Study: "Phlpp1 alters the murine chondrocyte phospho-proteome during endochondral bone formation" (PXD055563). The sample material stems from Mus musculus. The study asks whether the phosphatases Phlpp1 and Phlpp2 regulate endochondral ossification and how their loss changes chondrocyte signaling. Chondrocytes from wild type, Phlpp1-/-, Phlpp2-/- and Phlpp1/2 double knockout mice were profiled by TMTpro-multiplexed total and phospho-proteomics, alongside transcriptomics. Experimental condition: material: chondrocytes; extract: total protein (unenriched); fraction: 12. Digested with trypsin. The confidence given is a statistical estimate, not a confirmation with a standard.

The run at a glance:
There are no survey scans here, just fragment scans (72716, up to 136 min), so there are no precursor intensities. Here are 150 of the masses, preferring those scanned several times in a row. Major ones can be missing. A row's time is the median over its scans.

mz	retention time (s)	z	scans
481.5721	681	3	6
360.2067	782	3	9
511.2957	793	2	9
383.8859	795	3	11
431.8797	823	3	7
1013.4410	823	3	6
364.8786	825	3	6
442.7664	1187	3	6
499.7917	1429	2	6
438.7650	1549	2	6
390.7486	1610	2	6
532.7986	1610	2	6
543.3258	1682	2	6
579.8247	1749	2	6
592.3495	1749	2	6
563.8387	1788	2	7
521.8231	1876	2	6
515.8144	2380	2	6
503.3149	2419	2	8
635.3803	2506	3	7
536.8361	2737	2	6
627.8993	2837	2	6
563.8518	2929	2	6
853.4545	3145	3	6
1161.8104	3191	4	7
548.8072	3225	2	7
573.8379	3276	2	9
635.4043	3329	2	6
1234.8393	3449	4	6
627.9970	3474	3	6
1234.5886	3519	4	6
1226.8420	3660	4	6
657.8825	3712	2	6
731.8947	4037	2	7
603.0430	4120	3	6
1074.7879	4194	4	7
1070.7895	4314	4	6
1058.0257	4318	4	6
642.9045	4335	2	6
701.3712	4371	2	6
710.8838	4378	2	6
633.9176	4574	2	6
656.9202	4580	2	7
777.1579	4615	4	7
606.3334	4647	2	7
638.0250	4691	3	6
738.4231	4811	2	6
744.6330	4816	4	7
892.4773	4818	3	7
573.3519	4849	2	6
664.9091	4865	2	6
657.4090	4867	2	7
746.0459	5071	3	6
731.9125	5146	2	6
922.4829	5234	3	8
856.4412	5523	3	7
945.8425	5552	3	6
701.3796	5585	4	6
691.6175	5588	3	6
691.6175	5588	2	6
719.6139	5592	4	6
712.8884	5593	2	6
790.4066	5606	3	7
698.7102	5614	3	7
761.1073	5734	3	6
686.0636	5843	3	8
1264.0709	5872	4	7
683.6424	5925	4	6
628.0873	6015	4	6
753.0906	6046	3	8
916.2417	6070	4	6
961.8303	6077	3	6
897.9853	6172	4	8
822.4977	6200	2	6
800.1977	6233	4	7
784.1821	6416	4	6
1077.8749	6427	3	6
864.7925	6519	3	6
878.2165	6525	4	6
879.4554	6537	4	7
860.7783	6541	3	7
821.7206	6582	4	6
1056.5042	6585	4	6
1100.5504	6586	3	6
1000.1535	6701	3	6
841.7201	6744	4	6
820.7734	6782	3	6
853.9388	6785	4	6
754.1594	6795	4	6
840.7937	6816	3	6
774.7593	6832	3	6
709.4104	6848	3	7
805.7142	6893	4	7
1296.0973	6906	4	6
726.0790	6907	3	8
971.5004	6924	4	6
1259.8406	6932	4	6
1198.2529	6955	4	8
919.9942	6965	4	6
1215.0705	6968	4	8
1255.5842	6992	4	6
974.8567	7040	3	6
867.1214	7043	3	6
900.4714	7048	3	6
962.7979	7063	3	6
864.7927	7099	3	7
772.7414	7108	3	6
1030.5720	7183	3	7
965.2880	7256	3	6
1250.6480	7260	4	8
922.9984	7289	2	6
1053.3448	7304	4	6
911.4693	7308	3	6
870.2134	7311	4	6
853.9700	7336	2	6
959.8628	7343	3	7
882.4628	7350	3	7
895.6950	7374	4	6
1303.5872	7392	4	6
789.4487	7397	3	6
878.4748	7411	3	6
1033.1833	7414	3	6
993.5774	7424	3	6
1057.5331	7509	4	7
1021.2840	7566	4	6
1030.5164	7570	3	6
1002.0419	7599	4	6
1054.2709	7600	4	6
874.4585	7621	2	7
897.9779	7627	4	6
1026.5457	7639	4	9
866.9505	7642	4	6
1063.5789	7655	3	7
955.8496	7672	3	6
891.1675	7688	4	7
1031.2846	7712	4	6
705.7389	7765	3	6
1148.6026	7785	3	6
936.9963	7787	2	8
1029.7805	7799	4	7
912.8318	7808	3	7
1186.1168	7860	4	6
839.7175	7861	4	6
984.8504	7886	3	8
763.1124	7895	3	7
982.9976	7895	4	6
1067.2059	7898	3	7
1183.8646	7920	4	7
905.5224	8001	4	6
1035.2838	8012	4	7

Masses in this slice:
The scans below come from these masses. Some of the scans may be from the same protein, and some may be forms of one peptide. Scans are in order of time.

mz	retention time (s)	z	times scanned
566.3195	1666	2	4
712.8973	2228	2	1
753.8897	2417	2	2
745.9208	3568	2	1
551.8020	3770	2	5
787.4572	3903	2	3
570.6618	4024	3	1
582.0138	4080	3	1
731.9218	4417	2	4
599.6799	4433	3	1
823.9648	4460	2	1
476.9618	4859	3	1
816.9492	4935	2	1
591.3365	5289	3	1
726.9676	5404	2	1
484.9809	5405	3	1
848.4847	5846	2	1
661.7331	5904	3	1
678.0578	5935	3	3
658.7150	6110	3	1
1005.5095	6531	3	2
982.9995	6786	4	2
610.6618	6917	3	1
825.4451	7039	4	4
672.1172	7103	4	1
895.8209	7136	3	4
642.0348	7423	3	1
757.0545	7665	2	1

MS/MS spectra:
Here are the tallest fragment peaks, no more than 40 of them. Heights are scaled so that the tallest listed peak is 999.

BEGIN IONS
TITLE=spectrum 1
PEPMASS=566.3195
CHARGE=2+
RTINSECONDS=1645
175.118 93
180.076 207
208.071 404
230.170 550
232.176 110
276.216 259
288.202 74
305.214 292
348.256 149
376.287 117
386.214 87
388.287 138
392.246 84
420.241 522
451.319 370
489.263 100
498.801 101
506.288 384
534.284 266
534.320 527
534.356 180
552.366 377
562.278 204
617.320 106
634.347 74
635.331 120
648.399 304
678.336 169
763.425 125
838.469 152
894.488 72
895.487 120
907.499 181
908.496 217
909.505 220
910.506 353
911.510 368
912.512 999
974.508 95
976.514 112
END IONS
Annotated peaks: no assignments
Possible identities: unidentified

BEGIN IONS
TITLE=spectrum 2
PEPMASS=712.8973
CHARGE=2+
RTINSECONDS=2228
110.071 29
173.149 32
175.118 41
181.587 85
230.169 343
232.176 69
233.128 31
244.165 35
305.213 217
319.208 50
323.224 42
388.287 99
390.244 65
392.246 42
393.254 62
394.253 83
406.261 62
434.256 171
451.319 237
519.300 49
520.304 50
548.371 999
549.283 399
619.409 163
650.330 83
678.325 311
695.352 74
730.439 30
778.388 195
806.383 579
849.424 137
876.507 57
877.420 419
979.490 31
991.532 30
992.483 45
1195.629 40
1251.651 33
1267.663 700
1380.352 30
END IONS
Annotated peaks: y1 = 451.319 | y2 = 548.371 | y3 = 619.409 | y5 = 876.507 | y6 = 991.532 | b1 = 434.256 | b2 = 549.283 | b3 = 678.325 | b4 = 806.383 | b5 = 877.420 | y4-NH3 = 730.439 | a1 = 406.261 | a3 = 650.330 | a4 = 778.388 | a5 = 849.424 | cleaved tag = 305.213
Possible identities:
  [+304.2071]-EDEQAPK[+304.2071], probability 0.99
From: Protein CASC3 (Casc3, Q8K3W3)

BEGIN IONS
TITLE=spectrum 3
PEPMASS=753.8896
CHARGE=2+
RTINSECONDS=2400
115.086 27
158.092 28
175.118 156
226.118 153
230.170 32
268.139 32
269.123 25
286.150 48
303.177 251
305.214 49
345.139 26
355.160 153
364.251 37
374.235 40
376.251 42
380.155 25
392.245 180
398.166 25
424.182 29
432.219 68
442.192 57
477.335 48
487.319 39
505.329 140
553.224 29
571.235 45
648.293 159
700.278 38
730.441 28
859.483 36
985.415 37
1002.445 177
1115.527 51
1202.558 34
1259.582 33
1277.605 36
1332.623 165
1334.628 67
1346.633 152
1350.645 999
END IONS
Annotated peaks: y1 = 175.118 | y2 = 303.177 | y3 = 432.219 | y5 = 648.293 | y8 = 1002.445 | y9 = 1115.527 | b1 = 392.245 | b2 = 505.329 | b4 = 730.441 | b5 = 859.483 | y1-NH3 = 158.092 | y2-NH3 = 286.150 | y8-NH3 = 985.415 | b2-H2O = 487.319 | a1 = 364.251 | a2 = 477.335 | internal QES = 345.139 | internal PQE = 355.160 | internal PQES = 442.192 | internal PQESE = 571.235 | internal PQESEE = 700.278 | cleaved tag = 305.214
Possible identities:
  [+304.2071]-SLPQESEEQR, probability 0.99
From: DDRGK domain-containing protein 1 (Ddrgk1, Q80WW9)

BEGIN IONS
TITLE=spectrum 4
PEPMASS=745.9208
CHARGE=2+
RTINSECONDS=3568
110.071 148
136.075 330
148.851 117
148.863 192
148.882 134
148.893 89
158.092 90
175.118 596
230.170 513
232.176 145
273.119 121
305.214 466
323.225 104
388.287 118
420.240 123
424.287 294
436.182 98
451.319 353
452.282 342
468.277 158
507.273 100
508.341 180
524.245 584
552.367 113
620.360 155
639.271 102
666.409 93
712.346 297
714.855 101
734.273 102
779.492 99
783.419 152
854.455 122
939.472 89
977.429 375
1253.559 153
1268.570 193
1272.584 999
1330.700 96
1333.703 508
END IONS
Annotated peaks: y1 = 451.319 | y2 = 552.367 | y3 = 666.409 | y4 = 779.492 | b1 = 468.277 | b3 = 712.346 | b5 = 939.472 | imm Y = 136.075 | cleaved tag = 305.214
Possible identities:
  [+304.2071]-YEDLNTK[+304.2071], probability 0.98
From: Transforming acidic coiled-coil-containing protein 3 (Tacc3, Q9JJ11)

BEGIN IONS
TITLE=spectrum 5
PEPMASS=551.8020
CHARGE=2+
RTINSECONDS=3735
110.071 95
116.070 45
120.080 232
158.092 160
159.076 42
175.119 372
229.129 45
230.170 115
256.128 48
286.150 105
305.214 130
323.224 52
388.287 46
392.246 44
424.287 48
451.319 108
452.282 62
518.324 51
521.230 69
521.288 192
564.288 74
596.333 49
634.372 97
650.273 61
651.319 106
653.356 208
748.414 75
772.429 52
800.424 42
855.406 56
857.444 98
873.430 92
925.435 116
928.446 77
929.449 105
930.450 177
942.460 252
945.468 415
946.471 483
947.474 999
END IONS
Annotated peaks: y1 = 175.119 | y6 = 564.288 | y7 = 651.319 | b1 = 452.282 | b3 = 596.333 | b4 = 653.356 | b5 = 800.424 | b6 = 857.444 | y1-NH3 = 158.092 | y2-NH3 = 229.129 | y3-NH3 = 286.150 | a1 = 424.287 | a5 = 772.429 | imm F = 120.080 | cleaved tag = 305.214
Possible identities:
  [+304.2071]-FSGGFGAR, probability 0.99
From: ATP-dependent RNA helicase DDX3X (Ddx3x, Q62167) (or a close relative)

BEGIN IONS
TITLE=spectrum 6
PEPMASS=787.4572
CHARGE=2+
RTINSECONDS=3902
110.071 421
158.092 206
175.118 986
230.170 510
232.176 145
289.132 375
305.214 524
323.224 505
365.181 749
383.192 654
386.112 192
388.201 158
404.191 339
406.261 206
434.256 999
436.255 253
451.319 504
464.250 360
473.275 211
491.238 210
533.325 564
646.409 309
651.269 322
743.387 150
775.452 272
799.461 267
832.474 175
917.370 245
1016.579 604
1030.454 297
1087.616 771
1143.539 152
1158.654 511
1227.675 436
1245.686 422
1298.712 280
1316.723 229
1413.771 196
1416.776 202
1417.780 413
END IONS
Annotated peaks: y1 = 451.319 | y4 = 799.461 | b1 = 434.256 | b2 = 533.325 | b3 = 646.409 | b4 = 775.452 | b5 = 832.474 | a1 = 406.261 | cleaved tag = 305.214
Possible identities:
  [+304.2071]-EVIEGYQK[+304.2071], probability 0.99
From: Transforming acidic coiled-coil-containing protein 3 (Tacc3, Q9JJ11)

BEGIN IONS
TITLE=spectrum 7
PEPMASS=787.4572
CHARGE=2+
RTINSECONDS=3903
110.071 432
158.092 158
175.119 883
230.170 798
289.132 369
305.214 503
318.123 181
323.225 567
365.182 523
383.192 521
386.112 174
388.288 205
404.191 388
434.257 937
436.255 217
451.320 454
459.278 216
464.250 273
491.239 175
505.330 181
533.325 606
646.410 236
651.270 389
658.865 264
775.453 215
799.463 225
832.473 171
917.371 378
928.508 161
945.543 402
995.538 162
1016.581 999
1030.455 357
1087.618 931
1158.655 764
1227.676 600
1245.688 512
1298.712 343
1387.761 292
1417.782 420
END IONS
Same precursor as scan 6 and at about the same time. Shared peaks include scan 6's b1, b2, b3, b4, b5, y1 and y4.
Annotated peaks: y1 = 451.320 | y4 = 799.463 | y5 = 928.508 | b1 = 434.257 | b2 = 533.325 | b3 = 646.410 | b4 = 775.453 | b5 = 832.473 | b6 = 995.538 | a2 = 505.330 | cleaved tag = 305.214
Possible identities:
  [+304.2071]-EVIEGYQK[+304.2071], probability 0.99
From: Transforming acidic coiled-coil-containing protein 3 (Tacc3, Q9JJ11)

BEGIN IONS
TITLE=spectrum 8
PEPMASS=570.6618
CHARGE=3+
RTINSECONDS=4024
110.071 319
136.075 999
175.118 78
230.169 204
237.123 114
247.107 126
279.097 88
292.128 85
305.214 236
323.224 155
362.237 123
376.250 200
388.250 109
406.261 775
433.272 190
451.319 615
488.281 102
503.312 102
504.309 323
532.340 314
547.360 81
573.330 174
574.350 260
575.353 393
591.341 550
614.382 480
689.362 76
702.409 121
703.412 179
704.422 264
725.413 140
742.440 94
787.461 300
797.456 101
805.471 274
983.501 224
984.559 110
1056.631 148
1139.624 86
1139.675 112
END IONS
Annotated peaks: y1 = 451.319 | y2 = 614.382 | y3 = 742.440 | b1 = 376.250 | b2 = 504.309 | b3 = 591.341 | b4 = 704.422 | b5 = 805.471 | y3-NH3 = 725.413 | b3-H2O = 573.330 | b5-H2O = 787.461 | internal YQ = 292.128 | imm Y = 136.075 | cleaved tag = 305.214
Possible identities:
  [+304.2071]-AQSLTYQYK[+304.2071], probability 0.99
From: Elongator complex protein 6 (Elp6, Q8BK75)

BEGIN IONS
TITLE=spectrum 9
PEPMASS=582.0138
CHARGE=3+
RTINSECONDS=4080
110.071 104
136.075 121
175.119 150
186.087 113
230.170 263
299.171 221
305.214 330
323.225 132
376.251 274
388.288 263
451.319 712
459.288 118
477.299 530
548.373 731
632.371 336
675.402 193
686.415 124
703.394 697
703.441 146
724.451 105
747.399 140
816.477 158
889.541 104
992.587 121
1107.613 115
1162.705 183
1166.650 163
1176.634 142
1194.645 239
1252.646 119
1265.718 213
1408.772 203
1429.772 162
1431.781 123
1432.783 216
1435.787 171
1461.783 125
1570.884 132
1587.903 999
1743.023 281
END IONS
Annotated peaks: y1 = 451.319 | y4 = 724.451 | b3 = 703.441 | b5 = 889.541 | b7 = 1107.613 | b8 = 1194.645 | y9-H2O = 1265.718 | b3-NH3 = 686.415 | b8-H2O = 1176.634 | a8 = 1166.650 | cleaved tag = 305.214
Possible identities:
  [+304.2071]-RIEVSMSSVK[+304.2071], probability 0.99
From: Galectin-3-binding protein (Lgals3bp, Q07797)

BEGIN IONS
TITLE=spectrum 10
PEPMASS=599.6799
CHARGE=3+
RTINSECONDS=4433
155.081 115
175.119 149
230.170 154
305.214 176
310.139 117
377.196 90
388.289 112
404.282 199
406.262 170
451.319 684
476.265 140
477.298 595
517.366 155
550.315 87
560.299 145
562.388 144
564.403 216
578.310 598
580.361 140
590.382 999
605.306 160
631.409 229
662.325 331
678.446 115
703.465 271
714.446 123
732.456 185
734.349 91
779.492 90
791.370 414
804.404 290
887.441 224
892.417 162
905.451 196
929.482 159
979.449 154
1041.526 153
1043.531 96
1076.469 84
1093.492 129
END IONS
Annotated peaks: y1 = 451.319 | y2 = 564.403 | y3 = 678.446 | y4 = 779.492 | b3 = 578.310 | b5 = 804.404 | b6 = 905.451 | b3-H2O = 560.299 | b6-H2O = 887.441 | a1 = 406.262 | a3 = 550.315 | cleaved tag = 305.214
Possible identities:
  [+304.2071]-EGSPETLTNLK[+304.2071], probability 0.99
From: Very-long-chain (3R)-3-hydroxyacyl-CoA dehydratase 3 (Hacd3, Q8K2C9)

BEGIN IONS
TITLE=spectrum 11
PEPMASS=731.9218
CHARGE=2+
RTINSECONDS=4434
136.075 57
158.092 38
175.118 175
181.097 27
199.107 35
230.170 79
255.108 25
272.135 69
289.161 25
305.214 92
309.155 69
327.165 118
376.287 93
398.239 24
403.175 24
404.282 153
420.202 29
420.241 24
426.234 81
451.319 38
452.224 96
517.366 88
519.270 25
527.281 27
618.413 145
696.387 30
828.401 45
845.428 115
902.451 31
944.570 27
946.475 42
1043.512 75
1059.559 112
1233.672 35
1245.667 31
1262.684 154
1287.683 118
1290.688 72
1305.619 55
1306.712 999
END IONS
Annotated peaks: y1 = 175.118 | y2 = 289.161 | y3 = 420.202 | y4 = 519.270 | y7 = 845.428 | y8 = 946.475 | y9 = 1059.559 | b1 = 404.282 | b2 = 517.366 | b3 = 618.413 | b6 = 944.570 | y1-NH3 = 158.092 | y2-NH3 = 272.135 | y3-NH3 = 403.175 | y7-NH3 = 828.401 | a1 = 376.287 | internal PTQ-H2O = 309.155 | internal PTQ = 327.165 | internal PTQV = 426.234 | cleaved tag = 305.214
Possible identities:
  [+304.2071]-VLTPTQVMNR, probability 0.99
From: Phosphatidylethanolamine-binding protein 1 (Pebp1, P70296)

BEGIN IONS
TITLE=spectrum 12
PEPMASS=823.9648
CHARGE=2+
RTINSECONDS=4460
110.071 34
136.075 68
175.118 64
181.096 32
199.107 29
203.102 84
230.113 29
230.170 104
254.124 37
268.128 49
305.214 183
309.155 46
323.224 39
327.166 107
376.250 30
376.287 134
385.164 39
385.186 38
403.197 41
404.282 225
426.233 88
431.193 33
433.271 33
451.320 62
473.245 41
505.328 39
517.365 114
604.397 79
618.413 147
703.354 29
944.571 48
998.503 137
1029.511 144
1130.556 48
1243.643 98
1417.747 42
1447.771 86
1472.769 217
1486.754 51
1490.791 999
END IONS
Against scan 11, this peptide measures about 184.09 Da heavier. The peaks in common include scan 11's b1, b2, b3 and b6. Shifted by that mass: scan 11's y2 to 473.245 (y4 here), y4 to 703.354 (y6 here), y7 to 1029.511 (y9 here), y8 to 1130.556 (y10 here), y9 to 1243.643 (y11 here).
Annotated peaks: y2 = 203.102 | y4 = 473.245 | y6 = 703.354 | y9 = 1029.511 | y10 = 1130.556 | y11 = 1243.643 | b1 = 404.282 | b2 = 517.365 | b3 = 618.413 | b6 = 944.571 | a1 = 376.287 | internal PTQ-H2O = 309.155 | internal PTQ = 327.166 | internal PTQV = 426.233 | cleaved tag = 305.214
Possible identities:
  [+304.2071]-VLTPTQVMNRPS, probability 0.99
From: Phosphatidylethanolamine-binding protein 1 (Pebp1, P70296)

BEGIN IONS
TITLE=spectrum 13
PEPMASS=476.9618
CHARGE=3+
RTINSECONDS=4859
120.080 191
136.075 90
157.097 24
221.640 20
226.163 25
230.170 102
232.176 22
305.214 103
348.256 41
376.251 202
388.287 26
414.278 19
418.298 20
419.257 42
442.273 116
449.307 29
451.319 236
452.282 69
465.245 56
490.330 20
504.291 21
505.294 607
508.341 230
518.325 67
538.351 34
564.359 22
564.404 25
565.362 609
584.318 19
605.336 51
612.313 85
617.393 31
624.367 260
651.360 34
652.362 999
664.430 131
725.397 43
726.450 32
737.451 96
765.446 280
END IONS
Annotated peaks: y1 = 451.319 | y1 2+ = 226.163 | y2 = 508.341 | y3 = 565.362 | y4 = 664.430 | b1 = 376.251 | b2 = 505.294 | b3 = 652.362 | b4 = 765.446 | y2-H2O = 490.330 | a1 = 348.256 | a3 = 624.367 | a4 = 737.451 | internal VG = 157.097 | imm F = 120.080 | cleaved tag = 305.214
Possible identities:
  [+304.2071]-AEFIVGGK[+304.2071], probability 0.99
From: Casein kinase I isoform alpha (Csnk1a1, Q8BK63)

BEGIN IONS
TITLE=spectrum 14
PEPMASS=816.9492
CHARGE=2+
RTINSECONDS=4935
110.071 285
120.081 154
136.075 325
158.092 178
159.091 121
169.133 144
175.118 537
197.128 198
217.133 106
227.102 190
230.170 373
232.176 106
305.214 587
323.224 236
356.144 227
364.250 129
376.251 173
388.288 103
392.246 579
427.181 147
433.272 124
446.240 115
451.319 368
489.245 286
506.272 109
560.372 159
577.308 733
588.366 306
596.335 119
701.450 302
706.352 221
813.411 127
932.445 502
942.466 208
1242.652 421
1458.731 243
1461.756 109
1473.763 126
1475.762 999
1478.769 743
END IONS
Annotated peaks: y1 = 175.118 | y4 = 506.272 | y5 = 577.308 | y6 = 706.352 | y8 = 932.445 | b1 = 392.246 | b3 = 588.366 | b4 = 701.450 | y1-NH3 = 158.092 | y4-NH3 = 489.245 | a1 = 364.250 | a3 = 560.372 | internal PEE = 356.144 | internal PEEA = 427.181 | imm F = 120.081 | cleaved tag = 305.214
Possible identities:
  [+304.2071]-SPVLPEEAPFSR, probability 0.99
From: Protein phosphatase 1 regulatory subunit 12C (Ppp1r12c, Q3UMT1)

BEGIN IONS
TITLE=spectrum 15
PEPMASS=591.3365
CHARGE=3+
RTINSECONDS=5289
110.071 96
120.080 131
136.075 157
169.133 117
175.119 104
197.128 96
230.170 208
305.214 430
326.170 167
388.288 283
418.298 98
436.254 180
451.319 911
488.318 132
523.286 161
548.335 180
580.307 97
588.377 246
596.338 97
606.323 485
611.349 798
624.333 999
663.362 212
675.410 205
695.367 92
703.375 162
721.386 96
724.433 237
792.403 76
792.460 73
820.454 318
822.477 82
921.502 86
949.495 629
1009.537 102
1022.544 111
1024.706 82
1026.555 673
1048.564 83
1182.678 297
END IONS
Annotated peaks: y1 = 451.319 | y2 = 611.349 | y3 = 724.433 | b1 = 436.254 | b2 = 523.286 | b3 = 624.333 | b4 = 721.386 | b5 = 820.454 | b6 = 949.495 | b7 = 1048.564 | b3-H2O = 606.323 | b4-H2O = 703.375 | a3 = 596.338 | a5 = 792.460 | a6 = 921.502 | internal PV-CO = 169.133 | internal PV = 197.128 | internal PVE = 326.170 | cleaved tag = 305.214
Possible identities:
  [+304.2071]-MSTPVEVLC[+57.0215]K[+304.2071], probability 0.99
From: Casein kinase I isoform alpha (Csnk1a1, Q8BK63)

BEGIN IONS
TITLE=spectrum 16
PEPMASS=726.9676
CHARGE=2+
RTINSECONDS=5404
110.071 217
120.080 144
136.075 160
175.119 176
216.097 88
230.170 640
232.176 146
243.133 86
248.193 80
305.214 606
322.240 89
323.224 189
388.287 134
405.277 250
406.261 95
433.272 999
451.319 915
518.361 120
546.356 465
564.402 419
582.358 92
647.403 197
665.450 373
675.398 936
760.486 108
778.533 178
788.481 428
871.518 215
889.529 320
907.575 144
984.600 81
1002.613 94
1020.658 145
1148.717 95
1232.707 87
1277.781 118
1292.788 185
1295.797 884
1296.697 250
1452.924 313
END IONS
Annotated peaks: y1 = 451.319 | y2 = 564.402 | y3 = 665.450 | y4 = 778.533 | y5 = 907.575 | y6 = 1020.658 | b1 = 433.272 | b2 = 546.356 | b3 = 675.398 | b4 = 788.481 | b5 = 889.529 | b6 = 1002.613 | b5-H2O = 871.518 | b6-H2O = 984.600 | a1 = 405.277 | a2 = 518.361 | a3 = 647.403 | a4 = 760.486 | parent = 1452.924 | internal LE = 243.133 | cleaved tag = 305.214
Possible identities:
  [+304.2071]-QLELTLK[+304.2071], probability 0.99
From: Arfaptin-1 (Arfip1, G5E8V9)

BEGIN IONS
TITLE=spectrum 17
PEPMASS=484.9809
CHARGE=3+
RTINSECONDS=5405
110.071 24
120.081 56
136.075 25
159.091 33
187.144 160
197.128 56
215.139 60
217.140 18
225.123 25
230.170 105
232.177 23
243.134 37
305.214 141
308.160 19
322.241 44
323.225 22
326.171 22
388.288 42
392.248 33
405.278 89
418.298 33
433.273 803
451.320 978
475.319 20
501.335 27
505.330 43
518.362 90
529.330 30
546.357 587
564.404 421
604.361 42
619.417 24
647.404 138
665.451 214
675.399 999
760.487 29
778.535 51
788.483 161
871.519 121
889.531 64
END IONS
The same neutral mass as scan 16, in a different charge state and at about the same time. Recurring here: scan 16's b2, b3, b4, b5, y1, y2, y3 and y4.
Annotated peaks: y1 = 451.320 | y2 = 564.404 | y3 = 665.451 | y4 = 778.535 | b1 = 433.273 | b2 = 546.357 | b3 = 675.399 | b4 = 788.483 | b5 = 889.531 | b2-NH3 = 529.330 | b5-H2O = 871.519 | a1 = 405.278 | a2 = 518.362 | a3 = 647.404 | a4 = 760.487 | internal LT-CO = 187.144 | internal LT-H2O = 197.128 | internal LT = 215.139 | internal LE-H2O = 225.123 | internal LE = 243.134 | cleaved tag = 305.214
Possible identities:
  [+304.2071]-QLELTLK[+304.2071], probability 0.99
From: Arfaptin-1 (Arfip1, G5E8V9)

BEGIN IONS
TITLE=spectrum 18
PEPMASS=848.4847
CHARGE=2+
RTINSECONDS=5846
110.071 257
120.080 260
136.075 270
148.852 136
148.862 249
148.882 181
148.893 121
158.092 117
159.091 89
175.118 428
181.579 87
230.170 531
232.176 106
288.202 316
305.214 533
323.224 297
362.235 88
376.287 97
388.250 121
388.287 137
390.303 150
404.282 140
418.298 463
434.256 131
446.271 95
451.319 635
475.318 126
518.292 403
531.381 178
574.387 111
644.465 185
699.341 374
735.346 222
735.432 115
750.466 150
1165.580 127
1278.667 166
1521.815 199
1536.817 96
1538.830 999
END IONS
Annotated peaks: y1 = 175.118 | y2 = 288.202 | y4 = 518.292 | y10 = 1165.580 | y11 = 1278.667 | b1 = 418.298 | b2 = 531.381 | b3 = 644.465 | y1-NH3 = 158.092 | a1 = 390.303 | imm Y = 136.075 | cleaved tag = 305.214
Possible identities:
  [+304.2071]-LLLQAGYDTELR, probability 0.99
From: Protein phosphatase 1 regulatory subunit 12C (Ppp1r12c, Q3UMT1)

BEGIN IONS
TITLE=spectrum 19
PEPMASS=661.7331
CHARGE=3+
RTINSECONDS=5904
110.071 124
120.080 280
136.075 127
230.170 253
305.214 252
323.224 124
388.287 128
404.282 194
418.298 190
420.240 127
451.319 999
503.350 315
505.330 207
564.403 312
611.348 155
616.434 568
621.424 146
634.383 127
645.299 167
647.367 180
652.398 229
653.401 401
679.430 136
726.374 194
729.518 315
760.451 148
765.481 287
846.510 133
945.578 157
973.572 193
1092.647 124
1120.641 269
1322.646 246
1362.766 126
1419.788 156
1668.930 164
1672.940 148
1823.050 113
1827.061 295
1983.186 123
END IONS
Annotated peaks: y1 = 451.319 | y2 = 564.403 | y3 = 621.424 | b1 = 420.240 | b6 = 973.572 | b7 = 1120.641 | b9 = 1362.766 | b10 = 1419.788 | a6 = 945.578 | a7 = 1092.647 | parent = 1983.186 | imm F = 120.080 | cleaved tag = 305.214
Possible identities:
  [+304.2071]-DRGQLVFLEGLK[+304.2071], probability 0.99
From: Elongator complex protein 6 (Elp6, Q8BK75)

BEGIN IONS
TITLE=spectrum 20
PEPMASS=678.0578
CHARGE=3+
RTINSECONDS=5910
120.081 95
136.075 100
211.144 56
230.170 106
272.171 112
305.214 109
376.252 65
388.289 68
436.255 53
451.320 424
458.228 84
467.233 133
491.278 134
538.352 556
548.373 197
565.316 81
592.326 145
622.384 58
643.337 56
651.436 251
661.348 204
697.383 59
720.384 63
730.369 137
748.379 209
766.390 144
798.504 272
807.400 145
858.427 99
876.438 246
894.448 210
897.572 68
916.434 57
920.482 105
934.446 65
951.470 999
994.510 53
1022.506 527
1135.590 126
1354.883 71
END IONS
Annotated peaks: y1 = 451.320 | y2 = 538.352 | y3 = 651.436 | y4 = 798.504 | y5 = 897.572 | b1 = 376.252 | b2 = 491.278 | b3 = 592.326 | b5 = 766.390 | b6 = 894.448 | b7 = 951.470 | b8 = 1022.506 | b9 = 1135.590 | b4-H2O = 661.348 | b5-H2O = 748.379 | b6-H2O = 876.438 | b7-NH3 = 934.446 | a8 = 994.510 | imm F = 120.081 | cleaved tag = 305.214
Possible identities:
  [+304.2071]-ADTSSQGALVFLSK[+304.2071], probability 0.99
From: FMR1-interacting protein NUFIP2 (Nufip2, Q5F2E7)

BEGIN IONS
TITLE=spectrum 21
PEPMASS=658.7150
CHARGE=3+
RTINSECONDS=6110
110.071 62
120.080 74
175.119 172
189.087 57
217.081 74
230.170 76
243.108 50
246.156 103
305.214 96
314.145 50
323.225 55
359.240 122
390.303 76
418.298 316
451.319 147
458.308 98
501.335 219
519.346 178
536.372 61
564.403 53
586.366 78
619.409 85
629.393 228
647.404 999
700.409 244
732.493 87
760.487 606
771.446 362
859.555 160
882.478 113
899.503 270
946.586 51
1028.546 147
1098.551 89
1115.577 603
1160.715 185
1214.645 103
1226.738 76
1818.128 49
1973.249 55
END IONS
Annotated peaks: y1 = 175.119 | y2 = 246.156 | y3 = 359.240 | y4 = 458.308 | y5 = 586.366 | y6 = 700.409 | y7 = 771.446 | y8 = 899.503 | y9 = 1028.546 | y10 = 1115.577 | y11 = 1214.645 | b1 = 418.298 | b2 = 519.346 | b3 = 647.404 | b4 = 760.487 | b5 = 859.555 | b6 = 946.586 | y8-NH3 = 882.478 | y10-NH3 = 1098.551 | b2-H2O = 501.335 | b3-H2O = 629.393 | a1 = 390.303 | a3 = 619.409 | a4 = 732.493 | internal SE-CO = 189.087 | internal SE = 217.081 | internal NQ = 243.108 | internal QAN = 314.145 | cleaved tag = 305.214
Possible identities:
  [+304.2071]-ITQLVSEQANQVLAR, probability 0.99
From: Kinesin-like protein KIF21A (Kif21a, Q9QXL2)

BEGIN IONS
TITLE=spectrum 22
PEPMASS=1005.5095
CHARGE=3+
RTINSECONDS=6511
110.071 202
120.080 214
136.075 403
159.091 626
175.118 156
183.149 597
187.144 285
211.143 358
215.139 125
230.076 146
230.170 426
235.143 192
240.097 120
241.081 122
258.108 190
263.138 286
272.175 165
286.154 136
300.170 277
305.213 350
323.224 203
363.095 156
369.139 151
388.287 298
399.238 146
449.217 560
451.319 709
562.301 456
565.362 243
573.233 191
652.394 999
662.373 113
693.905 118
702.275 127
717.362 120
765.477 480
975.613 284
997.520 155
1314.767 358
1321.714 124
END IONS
Annotated peaks: y1 = 451.319 | y2 = 565.362 | y3 = 652.394 | y4 = 765.477 | y6 = 975.613 | b2 = 263.138 | b3 = 449.217 | b4 = 562.301 | a2 = 235.143 | internal PL-CO = 183.149 | internal PL = 211.143 | internal EQ-H2O = 240.097 | internal EQ = 258.108 | internal WL-CO = 272.175 | internal VW = 286.154 | internal WL = 300.170 | internal SC[+57.0215]D = 363.095 | internal VWL = 399.238 | internal PLSC[+57.0215]D = 573.233 | internal PLSC[+57.0215]DE = 702.275 | imm Y = 136.075 | imm W = 159.091 | cleaved tag = 305.213
Possible identities:
  YVWLVYEQEQPLSC[+57.0215]DEPILSNK[+304.2071], probability 0.90
From: Phosphatidylethanolamine-binding protein 1 (Pebp1, P70296)

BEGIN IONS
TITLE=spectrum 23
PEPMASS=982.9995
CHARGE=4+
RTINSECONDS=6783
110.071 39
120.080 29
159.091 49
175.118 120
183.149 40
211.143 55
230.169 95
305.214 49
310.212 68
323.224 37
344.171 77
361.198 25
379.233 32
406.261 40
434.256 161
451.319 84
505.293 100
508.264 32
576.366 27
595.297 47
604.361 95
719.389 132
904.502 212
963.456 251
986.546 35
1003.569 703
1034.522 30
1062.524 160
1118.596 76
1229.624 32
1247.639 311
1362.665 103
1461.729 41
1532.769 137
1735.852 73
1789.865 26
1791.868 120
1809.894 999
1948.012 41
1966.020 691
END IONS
Annotated peaks: y1 = 175.118 | y13 2+ = 719.389 | y16 = 1809.894 | y25 2+ = 1362.665 | b1 = 434.256 | b7 = 1034.522 | b12 = 1532.769 | y16-H2O = 1791.868 | a1 = 406.261 | imm F = 120.080 | imm W = 159.091 | cleaved tag = 305.214
Possible identities:
  [+304.2071]-ETAIEDAGLDRGPTLTSSWDAAC[+57.0215]GALTQSLFLTR isolated at M+1, probability 0.55
From: ATPase PAAT (Paat, Q9D2Q3), if the peptide is right

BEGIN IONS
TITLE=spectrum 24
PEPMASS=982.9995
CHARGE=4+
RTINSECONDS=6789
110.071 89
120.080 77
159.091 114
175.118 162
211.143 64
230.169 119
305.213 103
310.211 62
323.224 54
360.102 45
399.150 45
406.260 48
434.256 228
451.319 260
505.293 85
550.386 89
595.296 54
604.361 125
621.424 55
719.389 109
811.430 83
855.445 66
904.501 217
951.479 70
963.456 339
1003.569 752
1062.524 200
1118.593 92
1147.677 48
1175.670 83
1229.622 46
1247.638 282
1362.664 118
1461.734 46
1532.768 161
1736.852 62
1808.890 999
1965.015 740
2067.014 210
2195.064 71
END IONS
Annotated peaks: y1 = 451.319 | y2 = 550.386 | y3 = 621.424 | b7 = 1175.670 | b11 2+ = 811.430 | b15 = 2067.014 | b16 = 2195.064 | a7 = 1147.677 | imm F = 120.080 | imm W = 159.091 | cleaved tag = 305.213
Possible identities:
  [+304.2071]-LRPDELFPYGESWGDQLLPEGDDESSAAVK[+304.2071], probability 0.60
From: Nidogen-2 (Nid2, O88322), if the peptide is right

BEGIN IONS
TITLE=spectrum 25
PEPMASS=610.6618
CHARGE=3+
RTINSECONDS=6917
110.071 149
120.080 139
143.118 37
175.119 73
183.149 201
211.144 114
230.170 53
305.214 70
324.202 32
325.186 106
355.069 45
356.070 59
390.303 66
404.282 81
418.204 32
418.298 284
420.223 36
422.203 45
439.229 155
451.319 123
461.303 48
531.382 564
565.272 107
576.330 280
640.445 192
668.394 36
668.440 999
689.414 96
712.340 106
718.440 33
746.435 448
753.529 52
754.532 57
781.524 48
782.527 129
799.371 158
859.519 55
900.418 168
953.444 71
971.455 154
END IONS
Annotated peaks: y1 = 175.119 | y3 = 418.204 | y4 = 565.272 | y5 = 712.340 | y6 = 799.371 | y7 = 900.418 | y8 = 971.455 | b1 = 404.282 | b2 = 461.303 | b3 = 576.330 | b4 = 689.414 | b5 = 746.435 | b6 = 859.519 | y8-H2O = 953.444 | a5 = 718.440 | imm F = 120.080 | cleaved tag = 305.214
Possible identities:
  [+304.2071]-VGN[+0.9840]LGLATSFFNER, probability 0.99
From: ATP-dependent RNA helicase DDX3X (Ddx3x, Q62167) (or a close relative)

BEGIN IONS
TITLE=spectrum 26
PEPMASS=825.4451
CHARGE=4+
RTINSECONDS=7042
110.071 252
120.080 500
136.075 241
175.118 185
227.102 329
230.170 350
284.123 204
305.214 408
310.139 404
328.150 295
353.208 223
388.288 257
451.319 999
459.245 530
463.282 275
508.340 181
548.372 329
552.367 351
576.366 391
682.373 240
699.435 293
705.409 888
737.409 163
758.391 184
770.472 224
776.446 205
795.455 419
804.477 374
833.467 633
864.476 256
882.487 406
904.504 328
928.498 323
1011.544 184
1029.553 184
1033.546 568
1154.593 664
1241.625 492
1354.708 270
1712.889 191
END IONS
Annotated peaks: y1 = 175.118 | y3 = 459.245 | y6 = 758.391 | y8 = 928.498 | y10 = 1154.593 | y11 = 1241.625 | y12 = 1354.708 | y16 = 1712.889 | b2 = 463.282 | b3 = 576.366 | b4 = 705.409 | b5 = 776.446 | b6 = 833.467 | b7 = 904.504 | b8 = 1033.546 | y19-H2O 2+ = 1011.544 | a3 = 548.372 | internal EP = 227.102 | internal PEG = 284.123 | internal PET-H2O = 310.139 | internal PET = 328.150 | imm H = 110.071 | imm F = 120.080 | cleaved tag = 305.214
Possible identities:
  [+304.2071]-ASLEAGAEPETIITSGLISPEGLAIDHFR, probability 0.99
From: Nidogen-2 (Nid2, O88322)

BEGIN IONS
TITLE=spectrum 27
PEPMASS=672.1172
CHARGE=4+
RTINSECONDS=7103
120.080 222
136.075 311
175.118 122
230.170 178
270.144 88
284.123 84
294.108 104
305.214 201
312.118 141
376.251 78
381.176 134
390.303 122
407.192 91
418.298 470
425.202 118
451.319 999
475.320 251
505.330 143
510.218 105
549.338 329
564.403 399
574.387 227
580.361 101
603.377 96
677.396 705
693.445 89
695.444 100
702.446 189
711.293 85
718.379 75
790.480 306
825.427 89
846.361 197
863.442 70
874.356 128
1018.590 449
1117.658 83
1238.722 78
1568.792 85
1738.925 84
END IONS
Annotated peaks: y1 = 451.319 | y2 = 564.403 | y3 = 695.444 | y12 = 1568.792 | b1 = 418.298 | b2 = 549.338 | b3 = 677.396 | b4 = 790.480 | b6 = 1018.590 | b7 = 1117.658 | y13-H2O 2+ = 825.427 | a1 = 390.303 | internal PGE = 284.123 | internal PPGE = 381.176 | internal PPGEE = 510.218 | imm Y = 136.075 | cleaved tag = 305.214
Possible identities:
  [+304.2071]-IMQLLDVPPGEESGGYMIK[+304.2071], probability 0.99
From: Phenylalanine--tRNA ligase beta subunit (Farsb, Q9WUA2)

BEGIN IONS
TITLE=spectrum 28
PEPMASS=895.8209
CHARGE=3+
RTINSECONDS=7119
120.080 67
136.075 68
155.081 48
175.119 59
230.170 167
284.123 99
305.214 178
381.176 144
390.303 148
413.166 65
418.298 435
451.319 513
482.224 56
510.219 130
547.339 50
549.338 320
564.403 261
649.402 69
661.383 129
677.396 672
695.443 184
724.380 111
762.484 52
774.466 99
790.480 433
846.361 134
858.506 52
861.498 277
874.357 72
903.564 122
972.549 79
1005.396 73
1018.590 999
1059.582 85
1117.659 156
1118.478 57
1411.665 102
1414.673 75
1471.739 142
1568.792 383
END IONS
Same neutral mass as scan 27, at another charge and at about the same time. Shared peaks include that scan's b3, b4, b6, b7, y1, y2, y3 and y12.
Annotated peaks: y1 = 451.319 | y2 = 564.403 | y3 = 695.443 | y4 = 858.506 | y6 = 972.549 | y7 = 1059.582 | y11 = 1471.739 | y12 = 1568.792 | b1 = 418.298 | b2 = 549.338 | b3 = 677.396 | b4 = 790.480 | b5 = 903.564 | b6 = 1018.590 | b7 = 1117.659 | a1 = 390.303 | a3 = 649.402 | a4 = 762.484 | internal PG = 155.081 | internal PGE = 284.123 | internal PPGE = 381.176 | internal PGEE = 413.166 | internal PPGEE = 510.219 | imm Y = 136.075 | cleaved tag = 305.214
Possible identities:
  [+304.2071]-IMQLLDVPPGEESGGYMIK[+304.2071], probability 0.99
From: Phenylalanine--tRNA ligase beta subunit (Farsb, Q9WUA2)

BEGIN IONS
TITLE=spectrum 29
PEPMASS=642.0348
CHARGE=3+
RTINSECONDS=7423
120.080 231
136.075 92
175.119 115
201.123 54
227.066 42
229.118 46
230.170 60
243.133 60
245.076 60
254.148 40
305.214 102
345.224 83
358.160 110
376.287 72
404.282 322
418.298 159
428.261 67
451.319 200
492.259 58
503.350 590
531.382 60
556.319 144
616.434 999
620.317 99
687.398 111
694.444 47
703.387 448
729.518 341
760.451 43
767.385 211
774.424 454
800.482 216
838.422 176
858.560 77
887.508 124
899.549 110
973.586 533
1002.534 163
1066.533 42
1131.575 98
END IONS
Annotated peaks: y1 = 175.119 | y3 = 345.224 | y4 = 492.259 | y5 = 620.317 | y6 = 767.385 | y7 = 838.422 | y9 = 1066.533 | b1 = 404.282 | b2 = 503.350 | b3 = 616.434 | b4 = 729.518 | b5 = 858.560 | b6 = 973.586 | y4-CH4SO = 428.261 | y5-CH4SO = 556.319 | y6-CH4SO = 703.387 | y7-CH4SO = 774.424 | y8-CH4SO = 887.508 | y9-CH4SO = 1002.534 | y10-CH4SO = 1131.575 | a1 = 376.287 | internal DL-CO = 201.123 | internal ED-H2O = 227.066 | internal DL = 229.118 | internal LE = 243.133 | internal ED = 245.076 | internal LED = 358.160 | imm F = 120.080 | cleaved tag = 305.214
Possible identities:
  [+304.2071]-VVLLEDLAFQM[+15.9949]GLR, probability 0.99
From: DDRGK domain-containing protein 1 (Ddrgk1, Q80WW9)

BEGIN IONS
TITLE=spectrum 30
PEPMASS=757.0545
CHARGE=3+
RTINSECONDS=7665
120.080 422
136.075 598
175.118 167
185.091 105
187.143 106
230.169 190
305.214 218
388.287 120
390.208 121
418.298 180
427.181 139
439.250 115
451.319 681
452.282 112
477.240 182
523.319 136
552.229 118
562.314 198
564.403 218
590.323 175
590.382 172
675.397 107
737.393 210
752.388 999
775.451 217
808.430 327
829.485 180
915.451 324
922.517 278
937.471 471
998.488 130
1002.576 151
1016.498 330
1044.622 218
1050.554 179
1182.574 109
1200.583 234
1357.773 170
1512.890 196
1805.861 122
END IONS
Annotated peaks: no assignments
Possible identities: not identified

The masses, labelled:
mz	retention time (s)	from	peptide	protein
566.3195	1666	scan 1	unlabelled	-
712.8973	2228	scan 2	[+304.2071]-EDEQAPK[+304.2071]	Casc3
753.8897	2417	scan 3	[+304.2071]-SLPQESEEQR	Ddrgk1
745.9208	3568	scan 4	[+304.2071]-YEDLNTK[+304.2071]	Tacc3
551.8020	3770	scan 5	[+304.2071]-FSGGFGAR	Ddx3x (or a close relative)
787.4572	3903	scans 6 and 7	[+304.2071]-EVIEGYQK[+304.2071]	Tacc3
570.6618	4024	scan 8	[+304.2071]-AQSLTYQYK[+304.2071]	Elp6
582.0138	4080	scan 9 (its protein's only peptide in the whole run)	[+304.2071]-RIEVSMSSVK[+304.2071]	Lgals3bp (rests on one peptide)
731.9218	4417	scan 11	[+304.2071]-VLTPTQVMNR	Pebp1
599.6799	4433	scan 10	[+304.2071]-EGSPETLTNLK[+304.2071]	Hacd3
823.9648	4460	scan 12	[+304.2071]-VLTPTQVMNRPS	Pebp1
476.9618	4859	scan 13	[+304.2071]-AEFIVGGK[+304.2071]	Csnk1a1
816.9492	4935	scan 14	[+304.2071]-SPVLPEEAPFSR	Ppp1r12c
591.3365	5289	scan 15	[+304.2071]-MSTPVEVLC[+57.0215]K[+304.2071]	Csnk1a1
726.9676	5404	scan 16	[+304.2071]-QLELTLK[+304.2071]	Arfip1
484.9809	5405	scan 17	[+304.2071]-QLELTLK[+304.2071]	Arfip1
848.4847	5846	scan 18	[+304.2071]-LLLQAGYDTELR	Ppp1r12c
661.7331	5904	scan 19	[+304.2071]-DRGQLVFLEGLK[+304.2071]	Elp6
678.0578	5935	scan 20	[+304.2071]-ADTSSQGALVFLSK[+304.2071]	Nufip2
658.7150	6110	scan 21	[+304.2071]-ITQLVSEQANQVLAR	Kif21a
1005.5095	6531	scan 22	YVWLVYEQEQPLSC[+57.0215]DEPILSNK[+304.2071]	Pebp1
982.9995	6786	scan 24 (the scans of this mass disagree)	[+304.2071]-LRPDELFPYGESWGDQLLPEGDDESSAAVK[+304.2071] (uncertain)	Nid2, if the peptide is right
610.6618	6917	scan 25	[+304.2071]-VGN[+0.9840]LGLATSFFNER	Ddx3x (or a close relative)
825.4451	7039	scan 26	[+304.2071]-ASLEAGAEPETIITSGLISPEGLAIDHFR	Nid2
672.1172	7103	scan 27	[+304.2071]-IMQLLDVPPGEESGGYMIK[+304.2071]	Farsb
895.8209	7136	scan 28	[+304.2071]-IMQLLDVPPGEESGGYMIK[+304.2071]	Farsb
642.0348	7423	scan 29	[+304.2071]-VVLLEDLAFQM[+15.9949]GLR	Ddrgk1
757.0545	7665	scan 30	unlabelled	-

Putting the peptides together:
- Scans 3 and 29: 2 peptides of DDRGK domain-containing protein 1 (Ddrgk1, Q80WW9). These scans cover residues 51-60 and 229-242 of its 315 residues.
- Scans 4, 6 and 7: 2 peptides of Transforming acidic coiled-coil-containing protein 3 (Tacc3, Q9JJ11). These scans cover residues 452-458 and 527-534 of its 631 residues.
- Scans 5 and 25: 2 peptides of ATP-dependent RNA helicase DDX3X (Ddx3x, Q62167). These scans cover residues 535-548 and 593-600 of its 662 residues. Each could also come from a close relative.
- Scans 8 and 19: 2 peptides of Elongator complex protein 6 (Elp6, Q8BK75). These scans cover residues 77-88 and 240-248 of its 266 residues.
- Scans 11, 12 and 22: 3 peptides of Phosphatidylethanolamine-binding protein 1 (Pebp1, P70296). These scans cover residues 40-51 and 120-141 of its 187 residues.
- Scans 13 and 15: 2 peptides of Casein kinase I isoform alpha (Csnk1a1, Q8BK63). These scans cover residues 9-16 and 241-250 of its 337 residues.
- Scans 14 and 18: 2 peptides of Protein phosphatase 1 regulatory subunit 12C (Ppp1r12c, Q3UMT1). These scans cover residues 249-260 and 411-422 of its 782 residues.